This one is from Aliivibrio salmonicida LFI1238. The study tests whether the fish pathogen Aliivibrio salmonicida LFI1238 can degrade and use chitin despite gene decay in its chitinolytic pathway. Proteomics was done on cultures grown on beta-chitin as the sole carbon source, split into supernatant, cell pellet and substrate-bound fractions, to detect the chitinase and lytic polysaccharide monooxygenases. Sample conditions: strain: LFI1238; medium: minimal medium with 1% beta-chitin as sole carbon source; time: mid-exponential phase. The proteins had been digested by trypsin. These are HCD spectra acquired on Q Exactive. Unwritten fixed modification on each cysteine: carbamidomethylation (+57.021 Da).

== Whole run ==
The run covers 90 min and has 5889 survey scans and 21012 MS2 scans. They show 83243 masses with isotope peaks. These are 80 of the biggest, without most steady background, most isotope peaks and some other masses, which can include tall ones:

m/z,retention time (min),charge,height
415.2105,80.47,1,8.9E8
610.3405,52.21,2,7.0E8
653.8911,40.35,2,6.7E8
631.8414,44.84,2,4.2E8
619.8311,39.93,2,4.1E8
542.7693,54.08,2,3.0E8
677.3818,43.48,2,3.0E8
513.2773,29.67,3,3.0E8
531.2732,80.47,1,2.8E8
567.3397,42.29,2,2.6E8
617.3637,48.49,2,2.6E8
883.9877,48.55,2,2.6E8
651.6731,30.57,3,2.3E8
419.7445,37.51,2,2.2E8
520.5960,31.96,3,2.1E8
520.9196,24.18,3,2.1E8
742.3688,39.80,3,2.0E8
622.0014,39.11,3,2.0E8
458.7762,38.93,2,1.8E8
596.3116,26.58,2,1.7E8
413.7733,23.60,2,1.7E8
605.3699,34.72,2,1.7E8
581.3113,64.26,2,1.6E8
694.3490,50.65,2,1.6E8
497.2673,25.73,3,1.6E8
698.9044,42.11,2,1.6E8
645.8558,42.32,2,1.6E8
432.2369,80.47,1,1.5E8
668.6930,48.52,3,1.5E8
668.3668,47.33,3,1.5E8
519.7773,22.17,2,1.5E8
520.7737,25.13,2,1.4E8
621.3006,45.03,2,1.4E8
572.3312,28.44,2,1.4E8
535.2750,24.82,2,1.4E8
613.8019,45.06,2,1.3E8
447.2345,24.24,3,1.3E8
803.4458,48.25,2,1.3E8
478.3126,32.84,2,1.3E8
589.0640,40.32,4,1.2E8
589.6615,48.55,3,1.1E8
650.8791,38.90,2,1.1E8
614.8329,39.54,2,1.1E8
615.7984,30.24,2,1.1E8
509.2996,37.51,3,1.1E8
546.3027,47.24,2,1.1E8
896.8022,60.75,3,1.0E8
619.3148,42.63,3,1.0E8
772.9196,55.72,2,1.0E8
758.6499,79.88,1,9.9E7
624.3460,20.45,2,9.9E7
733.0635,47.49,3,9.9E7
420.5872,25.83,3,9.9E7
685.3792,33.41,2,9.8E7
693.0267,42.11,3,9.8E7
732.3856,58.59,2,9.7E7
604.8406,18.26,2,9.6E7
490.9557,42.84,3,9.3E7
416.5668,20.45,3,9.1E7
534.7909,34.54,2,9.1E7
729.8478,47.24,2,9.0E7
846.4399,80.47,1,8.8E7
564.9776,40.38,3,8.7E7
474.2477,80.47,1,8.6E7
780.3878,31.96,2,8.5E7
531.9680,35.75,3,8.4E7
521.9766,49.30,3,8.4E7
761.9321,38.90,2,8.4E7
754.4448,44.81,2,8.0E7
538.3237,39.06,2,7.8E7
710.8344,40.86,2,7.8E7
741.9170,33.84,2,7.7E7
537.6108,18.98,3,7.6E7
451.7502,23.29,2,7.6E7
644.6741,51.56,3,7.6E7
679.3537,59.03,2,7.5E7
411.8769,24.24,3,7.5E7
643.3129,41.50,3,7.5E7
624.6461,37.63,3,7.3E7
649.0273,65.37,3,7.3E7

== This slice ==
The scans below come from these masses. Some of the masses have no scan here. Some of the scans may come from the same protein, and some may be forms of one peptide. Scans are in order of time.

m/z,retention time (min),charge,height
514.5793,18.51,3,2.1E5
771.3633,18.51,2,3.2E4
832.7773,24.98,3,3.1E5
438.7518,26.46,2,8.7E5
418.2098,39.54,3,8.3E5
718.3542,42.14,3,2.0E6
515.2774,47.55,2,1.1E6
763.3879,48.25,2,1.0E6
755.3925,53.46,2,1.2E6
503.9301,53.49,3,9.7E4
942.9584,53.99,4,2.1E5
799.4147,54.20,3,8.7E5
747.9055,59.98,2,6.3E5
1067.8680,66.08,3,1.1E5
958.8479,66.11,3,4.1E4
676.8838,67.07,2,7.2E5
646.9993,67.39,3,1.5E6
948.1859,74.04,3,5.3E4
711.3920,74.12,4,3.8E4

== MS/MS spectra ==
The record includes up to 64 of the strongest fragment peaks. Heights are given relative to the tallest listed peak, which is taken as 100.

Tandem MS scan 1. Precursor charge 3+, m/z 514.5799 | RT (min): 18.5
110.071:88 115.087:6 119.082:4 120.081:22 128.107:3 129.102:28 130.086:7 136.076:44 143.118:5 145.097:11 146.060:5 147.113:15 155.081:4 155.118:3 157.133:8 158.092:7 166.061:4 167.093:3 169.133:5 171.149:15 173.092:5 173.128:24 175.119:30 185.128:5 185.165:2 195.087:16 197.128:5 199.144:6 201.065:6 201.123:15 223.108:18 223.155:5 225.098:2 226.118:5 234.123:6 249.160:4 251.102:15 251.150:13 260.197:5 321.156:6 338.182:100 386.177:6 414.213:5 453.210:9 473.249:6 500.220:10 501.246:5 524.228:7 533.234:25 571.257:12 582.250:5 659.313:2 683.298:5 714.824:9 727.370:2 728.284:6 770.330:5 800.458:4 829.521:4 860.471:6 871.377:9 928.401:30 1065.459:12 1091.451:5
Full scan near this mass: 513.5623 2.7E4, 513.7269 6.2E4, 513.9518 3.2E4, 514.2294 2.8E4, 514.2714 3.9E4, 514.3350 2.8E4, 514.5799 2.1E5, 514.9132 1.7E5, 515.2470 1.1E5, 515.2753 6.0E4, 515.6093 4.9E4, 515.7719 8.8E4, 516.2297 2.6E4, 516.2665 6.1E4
Leading candidate: LSYLHGTSTEDYR
Match probability: 99%
Annotation: y1 175.119, y2 338.182, y3 453.210, y4 582.250, y5 683.298, y6 770.330, y7 871.377, y8 928.401, y9 1065.459, y9++ 533.234, y12++ 714.824, b2 201.123, y1-NH3 158.092, y2-NH3 321.156, y9-H2O++ 524.228, a2 173.128, int HG-CO 167.093, int HG 195.087, int SY-CO 223.108, int LH-CO 223.155, int SY 251.102, int LH 251.150, int YLH 414.213, int SYLH 501.246, H immonium 110.071, Y immonium 136.076
Looks chimeric with: RGGDNALDLDKEIK (3+), giving y1 147.113, y2 260.197, b4 386.177, b5 500.220, b6 571.257, y7 860.471

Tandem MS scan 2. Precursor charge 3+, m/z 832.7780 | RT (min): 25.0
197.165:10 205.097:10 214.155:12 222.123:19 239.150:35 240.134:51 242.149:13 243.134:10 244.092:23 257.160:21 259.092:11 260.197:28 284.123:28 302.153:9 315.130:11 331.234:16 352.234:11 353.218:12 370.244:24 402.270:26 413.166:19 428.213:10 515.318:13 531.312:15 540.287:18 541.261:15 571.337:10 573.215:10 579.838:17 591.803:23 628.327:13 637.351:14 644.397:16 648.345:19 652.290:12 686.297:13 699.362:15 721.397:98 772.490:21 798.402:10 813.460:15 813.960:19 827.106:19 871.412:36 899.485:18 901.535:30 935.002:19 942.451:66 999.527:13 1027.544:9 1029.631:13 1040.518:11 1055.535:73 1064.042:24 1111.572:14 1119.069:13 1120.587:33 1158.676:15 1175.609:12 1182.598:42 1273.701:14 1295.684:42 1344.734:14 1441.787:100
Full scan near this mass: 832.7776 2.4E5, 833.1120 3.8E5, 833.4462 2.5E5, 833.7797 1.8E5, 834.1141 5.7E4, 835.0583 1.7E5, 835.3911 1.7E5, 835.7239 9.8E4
Leading candidate: no confident match

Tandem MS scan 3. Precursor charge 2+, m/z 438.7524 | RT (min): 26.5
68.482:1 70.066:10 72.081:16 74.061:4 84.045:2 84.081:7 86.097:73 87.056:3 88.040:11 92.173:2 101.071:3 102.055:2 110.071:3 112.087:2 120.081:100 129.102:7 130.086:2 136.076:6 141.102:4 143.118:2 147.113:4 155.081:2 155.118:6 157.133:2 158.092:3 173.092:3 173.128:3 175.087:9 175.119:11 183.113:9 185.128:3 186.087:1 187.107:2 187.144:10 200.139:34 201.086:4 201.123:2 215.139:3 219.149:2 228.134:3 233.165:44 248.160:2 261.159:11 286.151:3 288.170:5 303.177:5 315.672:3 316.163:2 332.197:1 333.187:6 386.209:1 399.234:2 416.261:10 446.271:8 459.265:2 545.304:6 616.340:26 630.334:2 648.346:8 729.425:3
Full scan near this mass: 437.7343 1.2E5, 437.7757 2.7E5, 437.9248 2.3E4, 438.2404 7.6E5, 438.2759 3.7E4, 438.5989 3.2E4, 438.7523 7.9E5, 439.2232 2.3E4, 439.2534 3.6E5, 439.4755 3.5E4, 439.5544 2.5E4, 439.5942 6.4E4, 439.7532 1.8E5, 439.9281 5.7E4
Leading candidate: FLAELGAR
Match probability: 99%
Annotation: y1 175.119, y3 303.177, y4 416.261, y5 545.304, y6 616.340, y7 729.425, b2 261.159, b3 332.197, y1-NH3 158.092, y3-NH3 286.151, y4-NH3 399.234, a2 233.165, int LA-CO 157.133, int AE-CO 173.092, int LA 185.128, int AE 201.086, E-H2O immonium 84.045, L/I immonium 86.097, E immonium 102.055, R-NH3 immonium 112.087, F immonium 120.081

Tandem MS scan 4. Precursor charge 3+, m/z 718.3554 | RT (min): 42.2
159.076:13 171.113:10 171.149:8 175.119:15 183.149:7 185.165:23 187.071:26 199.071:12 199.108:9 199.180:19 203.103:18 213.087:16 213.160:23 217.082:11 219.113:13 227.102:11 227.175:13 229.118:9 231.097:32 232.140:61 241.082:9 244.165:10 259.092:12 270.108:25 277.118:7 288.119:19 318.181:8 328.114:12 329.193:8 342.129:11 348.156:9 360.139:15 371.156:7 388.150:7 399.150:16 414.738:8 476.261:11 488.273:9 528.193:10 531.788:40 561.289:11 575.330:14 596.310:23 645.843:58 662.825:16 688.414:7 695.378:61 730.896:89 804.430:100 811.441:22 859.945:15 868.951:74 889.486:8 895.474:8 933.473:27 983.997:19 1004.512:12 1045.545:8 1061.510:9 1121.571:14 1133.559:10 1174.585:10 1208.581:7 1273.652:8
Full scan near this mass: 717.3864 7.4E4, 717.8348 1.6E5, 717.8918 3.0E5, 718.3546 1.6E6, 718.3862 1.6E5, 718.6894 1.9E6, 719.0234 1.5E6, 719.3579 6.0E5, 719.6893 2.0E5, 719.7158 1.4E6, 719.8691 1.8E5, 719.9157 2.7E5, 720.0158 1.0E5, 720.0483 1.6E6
Leading candidate: ADTEEFAVVESFPTRIEGR
Match probability: 99%
Annotation: y1 175.119, y2 232.140, y7++ 414.738, y8++ 488.273, y9++ 531.788, y10++ 596.310, y11++ 645.843, y12++ 695.378, y13++ 730.896, y14++ 804.430, y15++ 868.951, y16++ 933.473, y17++ 983.997, b2 187.071, b3 288.119, y7-NH3 811.441, y9-NH3 1045.545, y10-NH3 1174.585, y11-NH3 1273.652, y15-H2O++ 859.945, b3-H2O 270.108, b4-H2O 399.150, b5-H2O 528.193, a2 159.076, int AV 171.113, int DT-H2O 199.071, int PT 199.108, int TE-CO 203.103, int TE-H2O 213.087, int DT 217.082, int FA 219.113, int VE 229.118, int TE 231.097, int EE-H2O 241.082, int EE 259.092, int EF 277.118, int FAV 318.181, int TEE-H2O 342.129, int EFA 348.156, int TEE 360.139

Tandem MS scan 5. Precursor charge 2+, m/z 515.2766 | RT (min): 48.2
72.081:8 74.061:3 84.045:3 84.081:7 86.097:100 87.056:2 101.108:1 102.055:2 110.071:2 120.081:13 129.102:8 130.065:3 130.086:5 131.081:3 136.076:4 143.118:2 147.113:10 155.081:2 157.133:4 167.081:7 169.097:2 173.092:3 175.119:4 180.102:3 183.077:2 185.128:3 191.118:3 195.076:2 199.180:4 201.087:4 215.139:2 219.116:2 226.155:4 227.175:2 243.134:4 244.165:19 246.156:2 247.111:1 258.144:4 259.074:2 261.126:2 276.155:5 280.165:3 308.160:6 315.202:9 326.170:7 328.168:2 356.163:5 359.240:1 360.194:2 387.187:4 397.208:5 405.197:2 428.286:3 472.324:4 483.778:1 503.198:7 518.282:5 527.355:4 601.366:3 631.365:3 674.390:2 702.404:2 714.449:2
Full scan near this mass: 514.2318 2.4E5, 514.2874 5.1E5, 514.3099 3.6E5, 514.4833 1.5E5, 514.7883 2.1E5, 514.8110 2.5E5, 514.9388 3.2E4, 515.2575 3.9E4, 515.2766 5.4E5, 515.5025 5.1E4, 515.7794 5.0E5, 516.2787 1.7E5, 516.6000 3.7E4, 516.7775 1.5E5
Leading candidate: (pyro)-QMIM(ox)VLAPK
Match probability: 99%
Annotation: y1 147.113, y2 244.165, y3 315.202, y4 428.286, y5 527.355, y6 674.390, b3 356.163, b4 503.198, y1-H2O 129.102, y1-NH3 130.086, y2-H2O 226.155, a1 84.045, a3 328.168, int LA-CO 157.133, int AP 169.097, int LA 185.128, int M(ox)V-CO 219.116, int M(ox)V 247.111, int IM(ox) 261.126, int IM(ox)V 360.194, V immonium 72.081, K-NH3 immonium 84.081, L/I immonium 86.097, K immonium 101.108
Looks chimeric with: EALLELLAR (2+), giving y1 175.119, b2 201.087, y2 246.156, y3 359.240, y4 472.324, y5 601.366, y6 714.449

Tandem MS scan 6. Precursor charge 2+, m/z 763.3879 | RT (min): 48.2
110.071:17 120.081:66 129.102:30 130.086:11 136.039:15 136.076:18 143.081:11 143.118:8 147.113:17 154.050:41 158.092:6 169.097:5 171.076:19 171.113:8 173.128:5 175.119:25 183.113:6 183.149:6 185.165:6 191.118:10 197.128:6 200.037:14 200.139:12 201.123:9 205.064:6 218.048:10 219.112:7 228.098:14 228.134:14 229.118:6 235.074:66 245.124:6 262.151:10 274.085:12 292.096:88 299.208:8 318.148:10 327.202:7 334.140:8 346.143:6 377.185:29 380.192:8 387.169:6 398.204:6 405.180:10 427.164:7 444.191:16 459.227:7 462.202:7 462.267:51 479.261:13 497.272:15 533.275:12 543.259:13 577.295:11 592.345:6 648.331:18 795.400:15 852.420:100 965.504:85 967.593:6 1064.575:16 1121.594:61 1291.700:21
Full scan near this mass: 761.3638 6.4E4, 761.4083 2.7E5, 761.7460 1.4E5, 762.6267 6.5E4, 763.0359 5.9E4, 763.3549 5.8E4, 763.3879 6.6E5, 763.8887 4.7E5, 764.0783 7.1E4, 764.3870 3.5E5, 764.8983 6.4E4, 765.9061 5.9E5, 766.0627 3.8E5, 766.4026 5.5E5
Leading candidate: SM(ox)GLGVLGFADSLSR
Match probability: 99%
Annotation: y1 175.119, y2 262.151, y4 462.267, y5 577.295, y6 648.331, y7 795.400, y7++ 398.204, y8 852.420, y9 965.504, y10 1064.575, y11 1121.594, y13 1291.700, b2 235.074, b3 292.096, b4 405.180, b5 462.202, y1-NH3 158.092, y2-NH3 245.124, b2-CH4SO 171.076, b3-CH4SO 228.098, b3-H2O 274.085, b4-H2O 387.169, b5-H2O 444.191, b6-CH4SO 497.272, b6-H2O 543.259, a4 377.185, int GL-CO 143.118, int GL 171.113, int SL-CO 173.128, int SL-H2O 183.113, int FA-CO 191.118, int SL 201.123, int M(ox)G 205.064, int FA 219.112, int GLG 228.134, int M(ox)GL 318.148, int GLGV 327.202, int FAD 334.140, F immonium 120.081

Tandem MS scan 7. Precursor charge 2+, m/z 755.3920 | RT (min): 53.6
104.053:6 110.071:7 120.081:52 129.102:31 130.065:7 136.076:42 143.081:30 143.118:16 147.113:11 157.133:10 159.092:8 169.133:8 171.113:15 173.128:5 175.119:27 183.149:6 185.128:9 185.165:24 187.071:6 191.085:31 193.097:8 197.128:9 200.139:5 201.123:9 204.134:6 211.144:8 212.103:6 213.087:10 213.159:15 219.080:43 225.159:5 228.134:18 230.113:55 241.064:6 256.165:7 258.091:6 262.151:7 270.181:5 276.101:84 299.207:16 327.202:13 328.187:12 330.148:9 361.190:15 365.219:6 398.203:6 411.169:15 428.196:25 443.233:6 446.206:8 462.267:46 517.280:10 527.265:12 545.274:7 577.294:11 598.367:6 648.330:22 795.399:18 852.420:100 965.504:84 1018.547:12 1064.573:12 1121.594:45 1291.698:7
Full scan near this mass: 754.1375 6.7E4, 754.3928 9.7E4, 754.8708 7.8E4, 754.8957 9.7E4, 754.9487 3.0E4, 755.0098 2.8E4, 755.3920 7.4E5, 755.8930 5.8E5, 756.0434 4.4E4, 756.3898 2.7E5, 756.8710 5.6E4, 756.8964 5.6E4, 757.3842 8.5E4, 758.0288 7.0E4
Relative to scan 6, this peptide measures about 15.99 Da lighter. Shared peaks include that scan's y6, y7, y7++, y8, y9, y10, y11 and y13. Moved by the same mass: that scan's b2 to 219.080, b3 to 276.101, b5 to 446.206.
Leading candidate: SMGLGVLGFADSLSR
Match probability: 99%
Annotation: y1 175.119, y2 262.151, y4 462.267, y5 577.294, y6 648.330, y7 795.399, y7++ 398.203, y8 852.420, y9 965.504, y10 1064.573, y11 1121.594, y13 1291.698, b2 219.080, b3 276.101, b5 446.206, b6 545.274, b3-H2O 258.091, b5-H2O 428.196, b6-H2O 527.265, a2 191.085, a6 517.280, int GL-CO 143.118, int GL 171.113, int SL-CO 173.128, int VL-CO 185.165, int AD 187.071, int SL 201.123, int VL 213.159, int GLG 228.134, int LGV 270.181, int GLGV 327.202, M immonium 104.053, F immonium 120.081

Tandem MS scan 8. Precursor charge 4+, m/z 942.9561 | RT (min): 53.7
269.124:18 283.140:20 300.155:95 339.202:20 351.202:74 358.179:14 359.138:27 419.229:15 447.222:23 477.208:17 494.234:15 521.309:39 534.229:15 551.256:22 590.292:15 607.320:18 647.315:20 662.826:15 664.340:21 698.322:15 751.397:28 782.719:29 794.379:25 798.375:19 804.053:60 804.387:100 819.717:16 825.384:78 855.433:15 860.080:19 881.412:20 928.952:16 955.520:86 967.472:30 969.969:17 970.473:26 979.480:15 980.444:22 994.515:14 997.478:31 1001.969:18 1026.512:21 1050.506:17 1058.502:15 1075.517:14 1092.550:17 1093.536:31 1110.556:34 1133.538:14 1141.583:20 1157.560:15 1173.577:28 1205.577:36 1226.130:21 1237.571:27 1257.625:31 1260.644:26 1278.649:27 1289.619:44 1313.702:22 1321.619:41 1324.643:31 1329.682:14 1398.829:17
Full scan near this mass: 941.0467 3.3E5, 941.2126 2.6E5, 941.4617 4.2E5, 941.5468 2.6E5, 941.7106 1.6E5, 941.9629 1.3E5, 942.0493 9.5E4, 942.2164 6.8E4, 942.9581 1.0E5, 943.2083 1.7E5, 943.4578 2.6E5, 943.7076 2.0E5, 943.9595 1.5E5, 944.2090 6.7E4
Leading candidate: none found

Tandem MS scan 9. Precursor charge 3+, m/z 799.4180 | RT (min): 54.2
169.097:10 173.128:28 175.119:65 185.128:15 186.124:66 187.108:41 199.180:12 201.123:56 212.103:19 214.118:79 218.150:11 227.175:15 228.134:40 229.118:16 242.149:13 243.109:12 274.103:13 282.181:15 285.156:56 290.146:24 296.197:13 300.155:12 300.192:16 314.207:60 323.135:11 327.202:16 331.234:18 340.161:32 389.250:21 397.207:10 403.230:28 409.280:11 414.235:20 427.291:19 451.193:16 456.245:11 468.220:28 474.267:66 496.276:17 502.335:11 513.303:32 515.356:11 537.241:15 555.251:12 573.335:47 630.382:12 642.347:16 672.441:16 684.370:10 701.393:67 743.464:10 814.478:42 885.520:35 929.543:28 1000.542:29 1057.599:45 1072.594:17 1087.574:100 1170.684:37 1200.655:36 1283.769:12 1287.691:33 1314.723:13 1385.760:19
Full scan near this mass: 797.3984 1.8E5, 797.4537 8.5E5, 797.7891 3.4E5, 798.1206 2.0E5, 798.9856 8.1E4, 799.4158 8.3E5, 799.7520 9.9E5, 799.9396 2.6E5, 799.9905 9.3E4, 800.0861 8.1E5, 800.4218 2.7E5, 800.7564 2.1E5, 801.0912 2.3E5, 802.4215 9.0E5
Leading candidate: SVLNVEPNQQSISDAIQVAIDR
Match probability: 99%
Annotation: y1 175.119, y2 290.146, y3 403.230, y4 474.267, y5 573.335, y6 701.393, y7 814.478, y8 885.520, y9 1000.542, y10 1087.574, y11 1200.655, y12 1287.691, b2 187.108, b3 300.192, b4 414.235, b5 513.303, b6 642.347, y6-NH3 684.370, b2-H2O 169.097, b3-H2O 282.181, b4-NH3 397.207, b5-NH3 496.276, int AI 185.128, int NV-CO 186.124, int PN 212.103, int NV 214.118, int LN 228.134, int VE 229.118, int IQ 242.149, int NQ 243.109, int SDA 274.103, int DAI 300.155, int VLN 327.202, int PNQ 340.161, int LNVE 456.245, int PNQQ 468.220, int PNQQS 555.251
Looks chimeric with: SLLLLQEQGLITLR (2+), giving b2 201.123, b3 314.207, y3 389.250, b4 427.291, y4 502.335, y6 672.441, y8 929.543, y9 1057.599, y10 1170.684, y11 1283.769

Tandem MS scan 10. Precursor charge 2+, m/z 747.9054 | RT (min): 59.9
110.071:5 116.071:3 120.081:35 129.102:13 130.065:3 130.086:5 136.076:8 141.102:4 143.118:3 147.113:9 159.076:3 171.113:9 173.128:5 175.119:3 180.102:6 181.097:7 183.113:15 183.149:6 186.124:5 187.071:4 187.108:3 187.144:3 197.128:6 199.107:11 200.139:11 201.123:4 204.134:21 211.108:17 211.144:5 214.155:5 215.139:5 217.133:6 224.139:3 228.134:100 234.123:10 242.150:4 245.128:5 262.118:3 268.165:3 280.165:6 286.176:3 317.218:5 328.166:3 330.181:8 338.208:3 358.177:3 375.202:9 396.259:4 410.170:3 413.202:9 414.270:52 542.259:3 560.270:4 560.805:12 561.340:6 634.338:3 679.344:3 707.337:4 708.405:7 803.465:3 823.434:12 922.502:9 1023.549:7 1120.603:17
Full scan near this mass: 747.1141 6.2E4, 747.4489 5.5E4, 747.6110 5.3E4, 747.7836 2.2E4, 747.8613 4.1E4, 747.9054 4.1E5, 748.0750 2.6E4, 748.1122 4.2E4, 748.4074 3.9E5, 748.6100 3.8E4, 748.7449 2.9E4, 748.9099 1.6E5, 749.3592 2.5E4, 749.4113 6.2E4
Leading candidate: INFPTVDFFPLGK
Match probability: 99%
Annotation: y1 147.113, y2 204.134, y3 317.218, y4 414.270, y5 561.340, y6 708.405, y7 823.434, y8 922.502, y9 1023.549, y10 1120.603, y10++ 560.805, y11++ 634.338, b2 228.134, b3 375.202, y1-H2O 129.102, y1-NH3 130.086, y2-H2O 186.124, y2-NH3 187.108, y4-H2O 396.259, b2-NH3 211.108, b3-NH3 358.177, a2 200.139, int LG-CO 143.118, int LG 171.113, int TV-CO 173.128, int PT-H2O 181.097, int TV-H2O 183.113, int PL-CO 183.149, int PT 199.107, int TV 201.123, int PL 211.144, int FP-CO 217.133, int NF-CO 234.123, int FP 245.128, int NF 262.118, int PLG 268.165, int DFF 410.170, int PTVD 413.202, int PTVDF 560.270, int PTVDFF 707.337, F immonium 120.081

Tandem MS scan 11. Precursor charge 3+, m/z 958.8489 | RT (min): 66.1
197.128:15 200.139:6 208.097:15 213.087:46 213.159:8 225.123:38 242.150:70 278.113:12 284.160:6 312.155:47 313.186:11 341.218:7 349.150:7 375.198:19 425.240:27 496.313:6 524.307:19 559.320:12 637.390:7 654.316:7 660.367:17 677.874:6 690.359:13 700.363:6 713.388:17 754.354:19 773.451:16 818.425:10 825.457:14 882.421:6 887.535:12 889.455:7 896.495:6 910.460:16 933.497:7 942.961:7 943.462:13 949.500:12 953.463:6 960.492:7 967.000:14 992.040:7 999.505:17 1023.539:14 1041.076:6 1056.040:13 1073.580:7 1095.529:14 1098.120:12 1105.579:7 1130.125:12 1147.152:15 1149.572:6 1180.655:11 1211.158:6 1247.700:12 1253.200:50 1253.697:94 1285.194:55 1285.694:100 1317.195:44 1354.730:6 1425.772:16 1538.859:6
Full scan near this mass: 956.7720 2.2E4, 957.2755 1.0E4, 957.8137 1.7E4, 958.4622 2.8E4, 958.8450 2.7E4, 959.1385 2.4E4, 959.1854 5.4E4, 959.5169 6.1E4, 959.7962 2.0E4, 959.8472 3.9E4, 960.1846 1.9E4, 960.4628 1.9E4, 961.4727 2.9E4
Leading candidate: LQPDVLVILGDRFEALAAAQTAM(ox)IM(ox)R
Match probability: 90%
Annotation: y6 754.354, y7 882.421, y8 953.463, y10 1095.529, y22++ 1211.158, y24++ 1317.195, b2 242.150, b22++ 1147.152, y6-CH4SO 690.359, y7-CH4SO 818.425, y8-CH4SO 889.455, y9-CH4SO 960.492, y24-CH4SO++ 1285.194, b2-NH3 225.123, b15-NH3++ 825.457, int PDV 312.155, int PDVL 425.240, int PDVLV 524.307, int PDVLVI 637.390, y24-CH4SO++ isotope 1285.694

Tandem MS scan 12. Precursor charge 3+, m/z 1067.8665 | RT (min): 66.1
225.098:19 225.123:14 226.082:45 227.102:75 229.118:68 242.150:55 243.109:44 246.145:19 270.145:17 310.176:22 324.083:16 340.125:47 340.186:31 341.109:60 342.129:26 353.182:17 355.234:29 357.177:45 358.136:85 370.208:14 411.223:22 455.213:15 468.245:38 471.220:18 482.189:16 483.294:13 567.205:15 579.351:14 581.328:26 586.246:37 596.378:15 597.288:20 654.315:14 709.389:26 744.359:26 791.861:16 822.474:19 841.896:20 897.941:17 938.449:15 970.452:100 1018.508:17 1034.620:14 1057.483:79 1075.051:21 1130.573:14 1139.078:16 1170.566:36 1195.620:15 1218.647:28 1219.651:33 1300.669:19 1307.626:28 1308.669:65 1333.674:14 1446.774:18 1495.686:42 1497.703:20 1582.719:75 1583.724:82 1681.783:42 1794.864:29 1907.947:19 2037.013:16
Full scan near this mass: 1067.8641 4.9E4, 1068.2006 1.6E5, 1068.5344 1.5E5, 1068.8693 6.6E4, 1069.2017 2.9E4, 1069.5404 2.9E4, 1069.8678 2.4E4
Leading candidate: DIQNDPELQLQLLVSGMHLSPEFGETYK
Match probability: 99%
Annotation: y2 310.176, y3 411.223, y5 597.288, y6 744.359, y8 970.452, y9 1057.483, y10 1170.566, y11 1307.626, y11++ 654.315, y13 1495.686, y14 1582.719, y14++ 791.861, y15 1681.783, y16 1794.864, y16++ 897.941, y17 1907.947, y18++ 1018.508, y19++ 1075.051, y20++ 1139.078, y21++ 1195.620, y23++ 1308.669, b2 229.118, b3 357.177, b4 471.220, b5 586.246, y20-NH3++ 1130.573, int PE 227.102, int IQ 242.150, int QN 243.109, int PEL 340.186, int DPE 342.129, int LQL 355.234, int QND 358.136, int QLQ 370.208, int DPEL 455.213, int PELQ 468.245, int LQLQ 483.294, int PELQL 581.328, int PELQLQ 709.389, y14 isotope 1583.724

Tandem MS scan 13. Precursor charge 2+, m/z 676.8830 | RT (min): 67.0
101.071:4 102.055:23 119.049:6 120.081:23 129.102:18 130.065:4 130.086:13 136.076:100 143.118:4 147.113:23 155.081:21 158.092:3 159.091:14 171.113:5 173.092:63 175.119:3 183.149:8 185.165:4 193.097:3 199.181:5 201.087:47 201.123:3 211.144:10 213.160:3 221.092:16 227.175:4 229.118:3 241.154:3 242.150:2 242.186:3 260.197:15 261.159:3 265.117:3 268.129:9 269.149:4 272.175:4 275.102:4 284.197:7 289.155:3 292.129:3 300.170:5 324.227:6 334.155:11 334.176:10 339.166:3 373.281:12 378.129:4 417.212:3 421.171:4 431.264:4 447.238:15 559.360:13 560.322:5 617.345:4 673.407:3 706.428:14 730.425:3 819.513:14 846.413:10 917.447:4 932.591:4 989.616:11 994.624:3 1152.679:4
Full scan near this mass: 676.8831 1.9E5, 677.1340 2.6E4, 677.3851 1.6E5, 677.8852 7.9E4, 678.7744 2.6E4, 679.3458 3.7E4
Leading candidate: AEYGLLFWLLK
Match probability: 99%
Annotation: y1 147.113, y2 260.197, y3 373.281, y4 559.360, y5 706.428, y6 819.513, y7 932.591, y8 989.616, y9 1152.679, b2 201.087, b4 421.171, y1-H2O 129.102, y1-NH3 130.086, y2-H2O 242.186, a2 173.092, int GL-CO 143.118, int GL 171.113, int YG-CO 193.097, int LL-CO 199.181, int YG 221.092, int LL 227.175, int LF 261.159, int WL-CO 272.175, int GLL 284.197, int WL 300.170, int FW 334.155, int YGL 334.176, int GLLF 431.264, int LFW 447.238, int LLFW 560.322, E immonium 102.055, F immonium 120.081, Y immonium 136.076, W immonium 159.091

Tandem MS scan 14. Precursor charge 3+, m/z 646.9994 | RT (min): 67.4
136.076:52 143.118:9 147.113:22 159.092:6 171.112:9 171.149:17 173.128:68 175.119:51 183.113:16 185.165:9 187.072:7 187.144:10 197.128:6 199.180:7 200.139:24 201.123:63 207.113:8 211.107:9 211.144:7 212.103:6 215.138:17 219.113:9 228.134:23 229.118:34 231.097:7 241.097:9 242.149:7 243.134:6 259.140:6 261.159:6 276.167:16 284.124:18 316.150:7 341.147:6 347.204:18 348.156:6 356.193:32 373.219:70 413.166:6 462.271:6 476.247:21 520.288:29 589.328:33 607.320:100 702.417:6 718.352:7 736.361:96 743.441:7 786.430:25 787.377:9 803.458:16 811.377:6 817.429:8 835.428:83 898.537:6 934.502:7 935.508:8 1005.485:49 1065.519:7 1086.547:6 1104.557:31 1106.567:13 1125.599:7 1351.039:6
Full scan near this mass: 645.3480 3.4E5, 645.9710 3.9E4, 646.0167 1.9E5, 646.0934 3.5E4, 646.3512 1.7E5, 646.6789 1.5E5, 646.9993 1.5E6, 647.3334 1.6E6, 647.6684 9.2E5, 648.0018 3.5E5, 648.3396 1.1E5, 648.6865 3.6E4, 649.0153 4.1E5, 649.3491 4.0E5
Leading candidate: LKADTEEFAVVESFPTR
Match probability: 99%
Annotation: y1 175.119, y2 276.167, y3 373.219, y4 520.288, y5 607.320, y6 736.361, y7 835.428, y8 934.502, b7 787.377, b9 1005.485, b10 1104.557, y2-NH3 259.140, y3-NH3 356.193, y6-H2O 718.352, b10-H2O 1086.547, int AV-CO 143.118, int AV 171.112, int AD 187.072, int KA 200.139, int VE-CO 201.123, int VE-H2O 211.107, int FA 219.113, int VE 229.118, int TE 231.097, int VES 316.150, int EFA 348.156

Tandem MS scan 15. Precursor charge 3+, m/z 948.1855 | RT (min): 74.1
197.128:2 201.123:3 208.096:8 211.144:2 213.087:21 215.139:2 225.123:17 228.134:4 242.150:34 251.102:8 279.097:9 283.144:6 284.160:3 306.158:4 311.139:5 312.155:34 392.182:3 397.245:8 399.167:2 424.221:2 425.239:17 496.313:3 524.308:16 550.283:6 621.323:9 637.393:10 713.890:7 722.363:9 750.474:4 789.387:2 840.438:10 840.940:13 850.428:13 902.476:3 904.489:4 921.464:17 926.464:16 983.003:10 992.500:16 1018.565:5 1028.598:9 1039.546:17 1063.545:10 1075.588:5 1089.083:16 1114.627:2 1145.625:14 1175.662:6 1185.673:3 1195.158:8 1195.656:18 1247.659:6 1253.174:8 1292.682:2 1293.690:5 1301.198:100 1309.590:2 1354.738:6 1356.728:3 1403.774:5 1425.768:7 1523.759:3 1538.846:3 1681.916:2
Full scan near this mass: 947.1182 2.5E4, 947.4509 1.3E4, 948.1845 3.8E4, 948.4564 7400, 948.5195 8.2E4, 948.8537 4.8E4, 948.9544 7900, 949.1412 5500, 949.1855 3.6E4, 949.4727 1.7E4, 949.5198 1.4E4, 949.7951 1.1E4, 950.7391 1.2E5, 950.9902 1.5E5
Compared with scan 11, this peptide measures about 31.99 Da lighter. Recurring here: scan 11's b2. Moved by the same mass, divided by the ion's charge: scan 11's y6 to 722.363, y7 to 850.428, y8 to 921.464, y10 to 1063.545, y22++ to 1195.158.
Leading candidate: LQPDVLVILGDRFEALAAAQTAMIMR
Match probability: 99%
Annotation: y2 306.158, y4 550.283, y5 621.323, y6 722.363, y7 850.428, y8 921.464, y9 992.500, y10 1063.545, y12 1247.659, y14 1523.759, y15++ 840.438, y17++ 926.464, y18++ 983.003, y19++ 1039.546, y20++ 1089.083, y21++ 1145.625, y22++ 1195.158, y24++ 1301.198, b2 242.150, y24-NH3++ 1292.682, b2-NH3 225.123, int PD 213.087, int PDV 312.155, int PDVL 425.239, int PDVLV 524.308, int PDVLVI 637.393, y15++ isotope 840.940, y22++ isotope 1195.656

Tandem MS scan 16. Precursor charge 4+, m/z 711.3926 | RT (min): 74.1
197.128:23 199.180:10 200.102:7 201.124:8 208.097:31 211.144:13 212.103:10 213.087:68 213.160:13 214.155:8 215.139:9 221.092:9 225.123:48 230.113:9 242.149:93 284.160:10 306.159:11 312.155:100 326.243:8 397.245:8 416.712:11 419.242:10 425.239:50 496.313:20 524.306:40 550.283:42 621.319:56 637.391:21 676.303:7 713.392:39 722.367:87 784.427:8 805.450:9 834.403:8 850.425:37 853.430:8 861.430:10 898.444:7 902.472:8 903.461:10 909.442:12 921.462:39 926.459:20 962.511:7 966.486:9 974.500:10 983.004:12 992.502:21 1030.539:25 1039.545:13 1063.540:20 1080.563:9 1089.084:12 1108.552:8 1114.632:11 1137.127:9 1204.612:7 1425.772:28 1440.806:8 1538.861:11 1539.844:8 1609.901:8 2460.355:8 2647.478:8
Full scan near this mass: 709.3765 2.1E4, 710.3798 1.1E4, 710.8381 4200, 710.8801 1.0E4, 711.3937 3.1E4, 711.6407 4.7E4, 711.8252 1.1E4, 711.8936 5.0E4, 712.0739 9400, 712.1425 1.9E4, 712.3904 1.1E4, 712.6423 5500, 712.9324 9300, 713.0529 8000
Same neutral mass as scan 15, at another charge and at about the same time. The peaks in common include that scan's y7, y8, y9, y10, y17++, y18++, y19++ and y20++.
Leading candidate: LQPDVLVILGDRFEALAAAQTAMIMR
Match probability: 90%
Annotation: y2 306.159, y3 419.242, y4 550.283, y5 621.319, y6 722.367, y7 850.425, y8 921.462, y9 992.502, y10 1063.540, y17++ 926.459, y18++ 983.004, y19++ 1039.545, y20++ 1089.084, b2 242.149, y7-H2O++ 416.712, y19-H2O++ 1030.539, y20-NH3++ 1080.563, b2-NH3 225.123, a2 214.155, int AQ 200.102, int QT-H2O 212.103, int PD 213.087, int VL 213.160, int QT 230.113, int PDV 312.155, int LVI 326.243, int PDVL 425.239, int PDVLV 524.306, int PDVLVI 637.391

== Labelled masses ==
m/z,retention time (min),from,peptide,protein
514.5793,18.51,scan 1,LSYLHGTSTEDYR,UDP-N-acetylglucosamine 2-epimerase (B6EPC7)
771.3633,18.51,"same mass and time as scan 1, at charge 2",LSYLHGTSTEDYR,UDP-N-acetylglucosamine 2-epimerase (B6EPC7)
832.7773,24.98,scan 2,unknown,-
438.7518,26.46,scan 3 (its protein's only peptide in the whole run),FLAELGAR,Uncharacterized protein (B6ESZ3) (rests on one peptide)
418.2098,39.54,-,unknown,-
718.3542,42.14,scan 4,ADTEEFAVVESFPTRIEGR,infC
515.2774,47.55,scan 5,(pyro)-QMIM(ox)VLAPK,infC
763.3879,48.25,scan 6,SM(ox)GLGVLGFADSLSR,UDP-N-acetylglucosamine 2-epimerase (B6EPC7)
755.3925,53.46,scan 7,SMGLGVLGFADSLSR,UDP-N-acetylglucosamine 2-epimerase (B6EPC7)
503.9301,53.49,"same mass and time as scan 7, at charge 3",SMGLGVLGFADSLSR,UDP-N-acetylglucosamine 2-epimerase (B6EPC7)
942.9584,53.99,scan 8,unknown,-
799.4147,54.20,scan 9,SVLNVEPNQQSISDAIQVAIDR,UDP-N-acetylglucosamine 2-epimerase (B6EPC7)
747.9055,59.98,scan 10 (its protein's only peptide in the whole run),INFPTVDFFPLGK,Membrane protein (B6ELT4) (rests on one peptide)
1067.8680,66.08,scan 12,DIQNDPELQLQLLVSGMHLSPEFGETYK,UDP-N-acetylglucosamine 2-epimerase (B6EPC7)
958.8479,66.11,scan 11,LQPDVLVILGDRFEALAAAQTAM(ox)IM(ox)R,UDP-N-acetylglucosamine 2-epimerase (B6EPC7)
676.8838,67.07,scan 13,AEYGLLFWLLK,UDP-N-acetylglucosamine 2-epimerase (B6EPC7)
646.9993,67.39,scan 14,LKADTEEFAVVESFPTR,infC
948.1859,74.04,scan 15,LQPDVLVILGDRFEALAAAQTAMIMR,UDP-N-acetylglucosamine 2-epimerase (B6EPC7)
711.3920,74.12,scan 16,LQPDVLVILGDRFEALAAAQTAMIMR,UDP-N-acetylglucosamine 2-epimerase (B6EPC7)

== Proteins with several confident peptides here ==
- Scans 1, 6, 7, 9, 11, 12, 13, 15 and 16: 6 peptides of UDP-N-acetylglucosamine 2-epimerase (VSAL_I0170, B6EPC7). These scans cover residues 18-56, 84-124, 151-163 and 327-348 of its 394 residues.
- Scans 4, 5 and 14: 3 peptides of Translation initiation factor IF-3 (infC, B6EN33). These scans cover residues 152-181 of its 183 residues.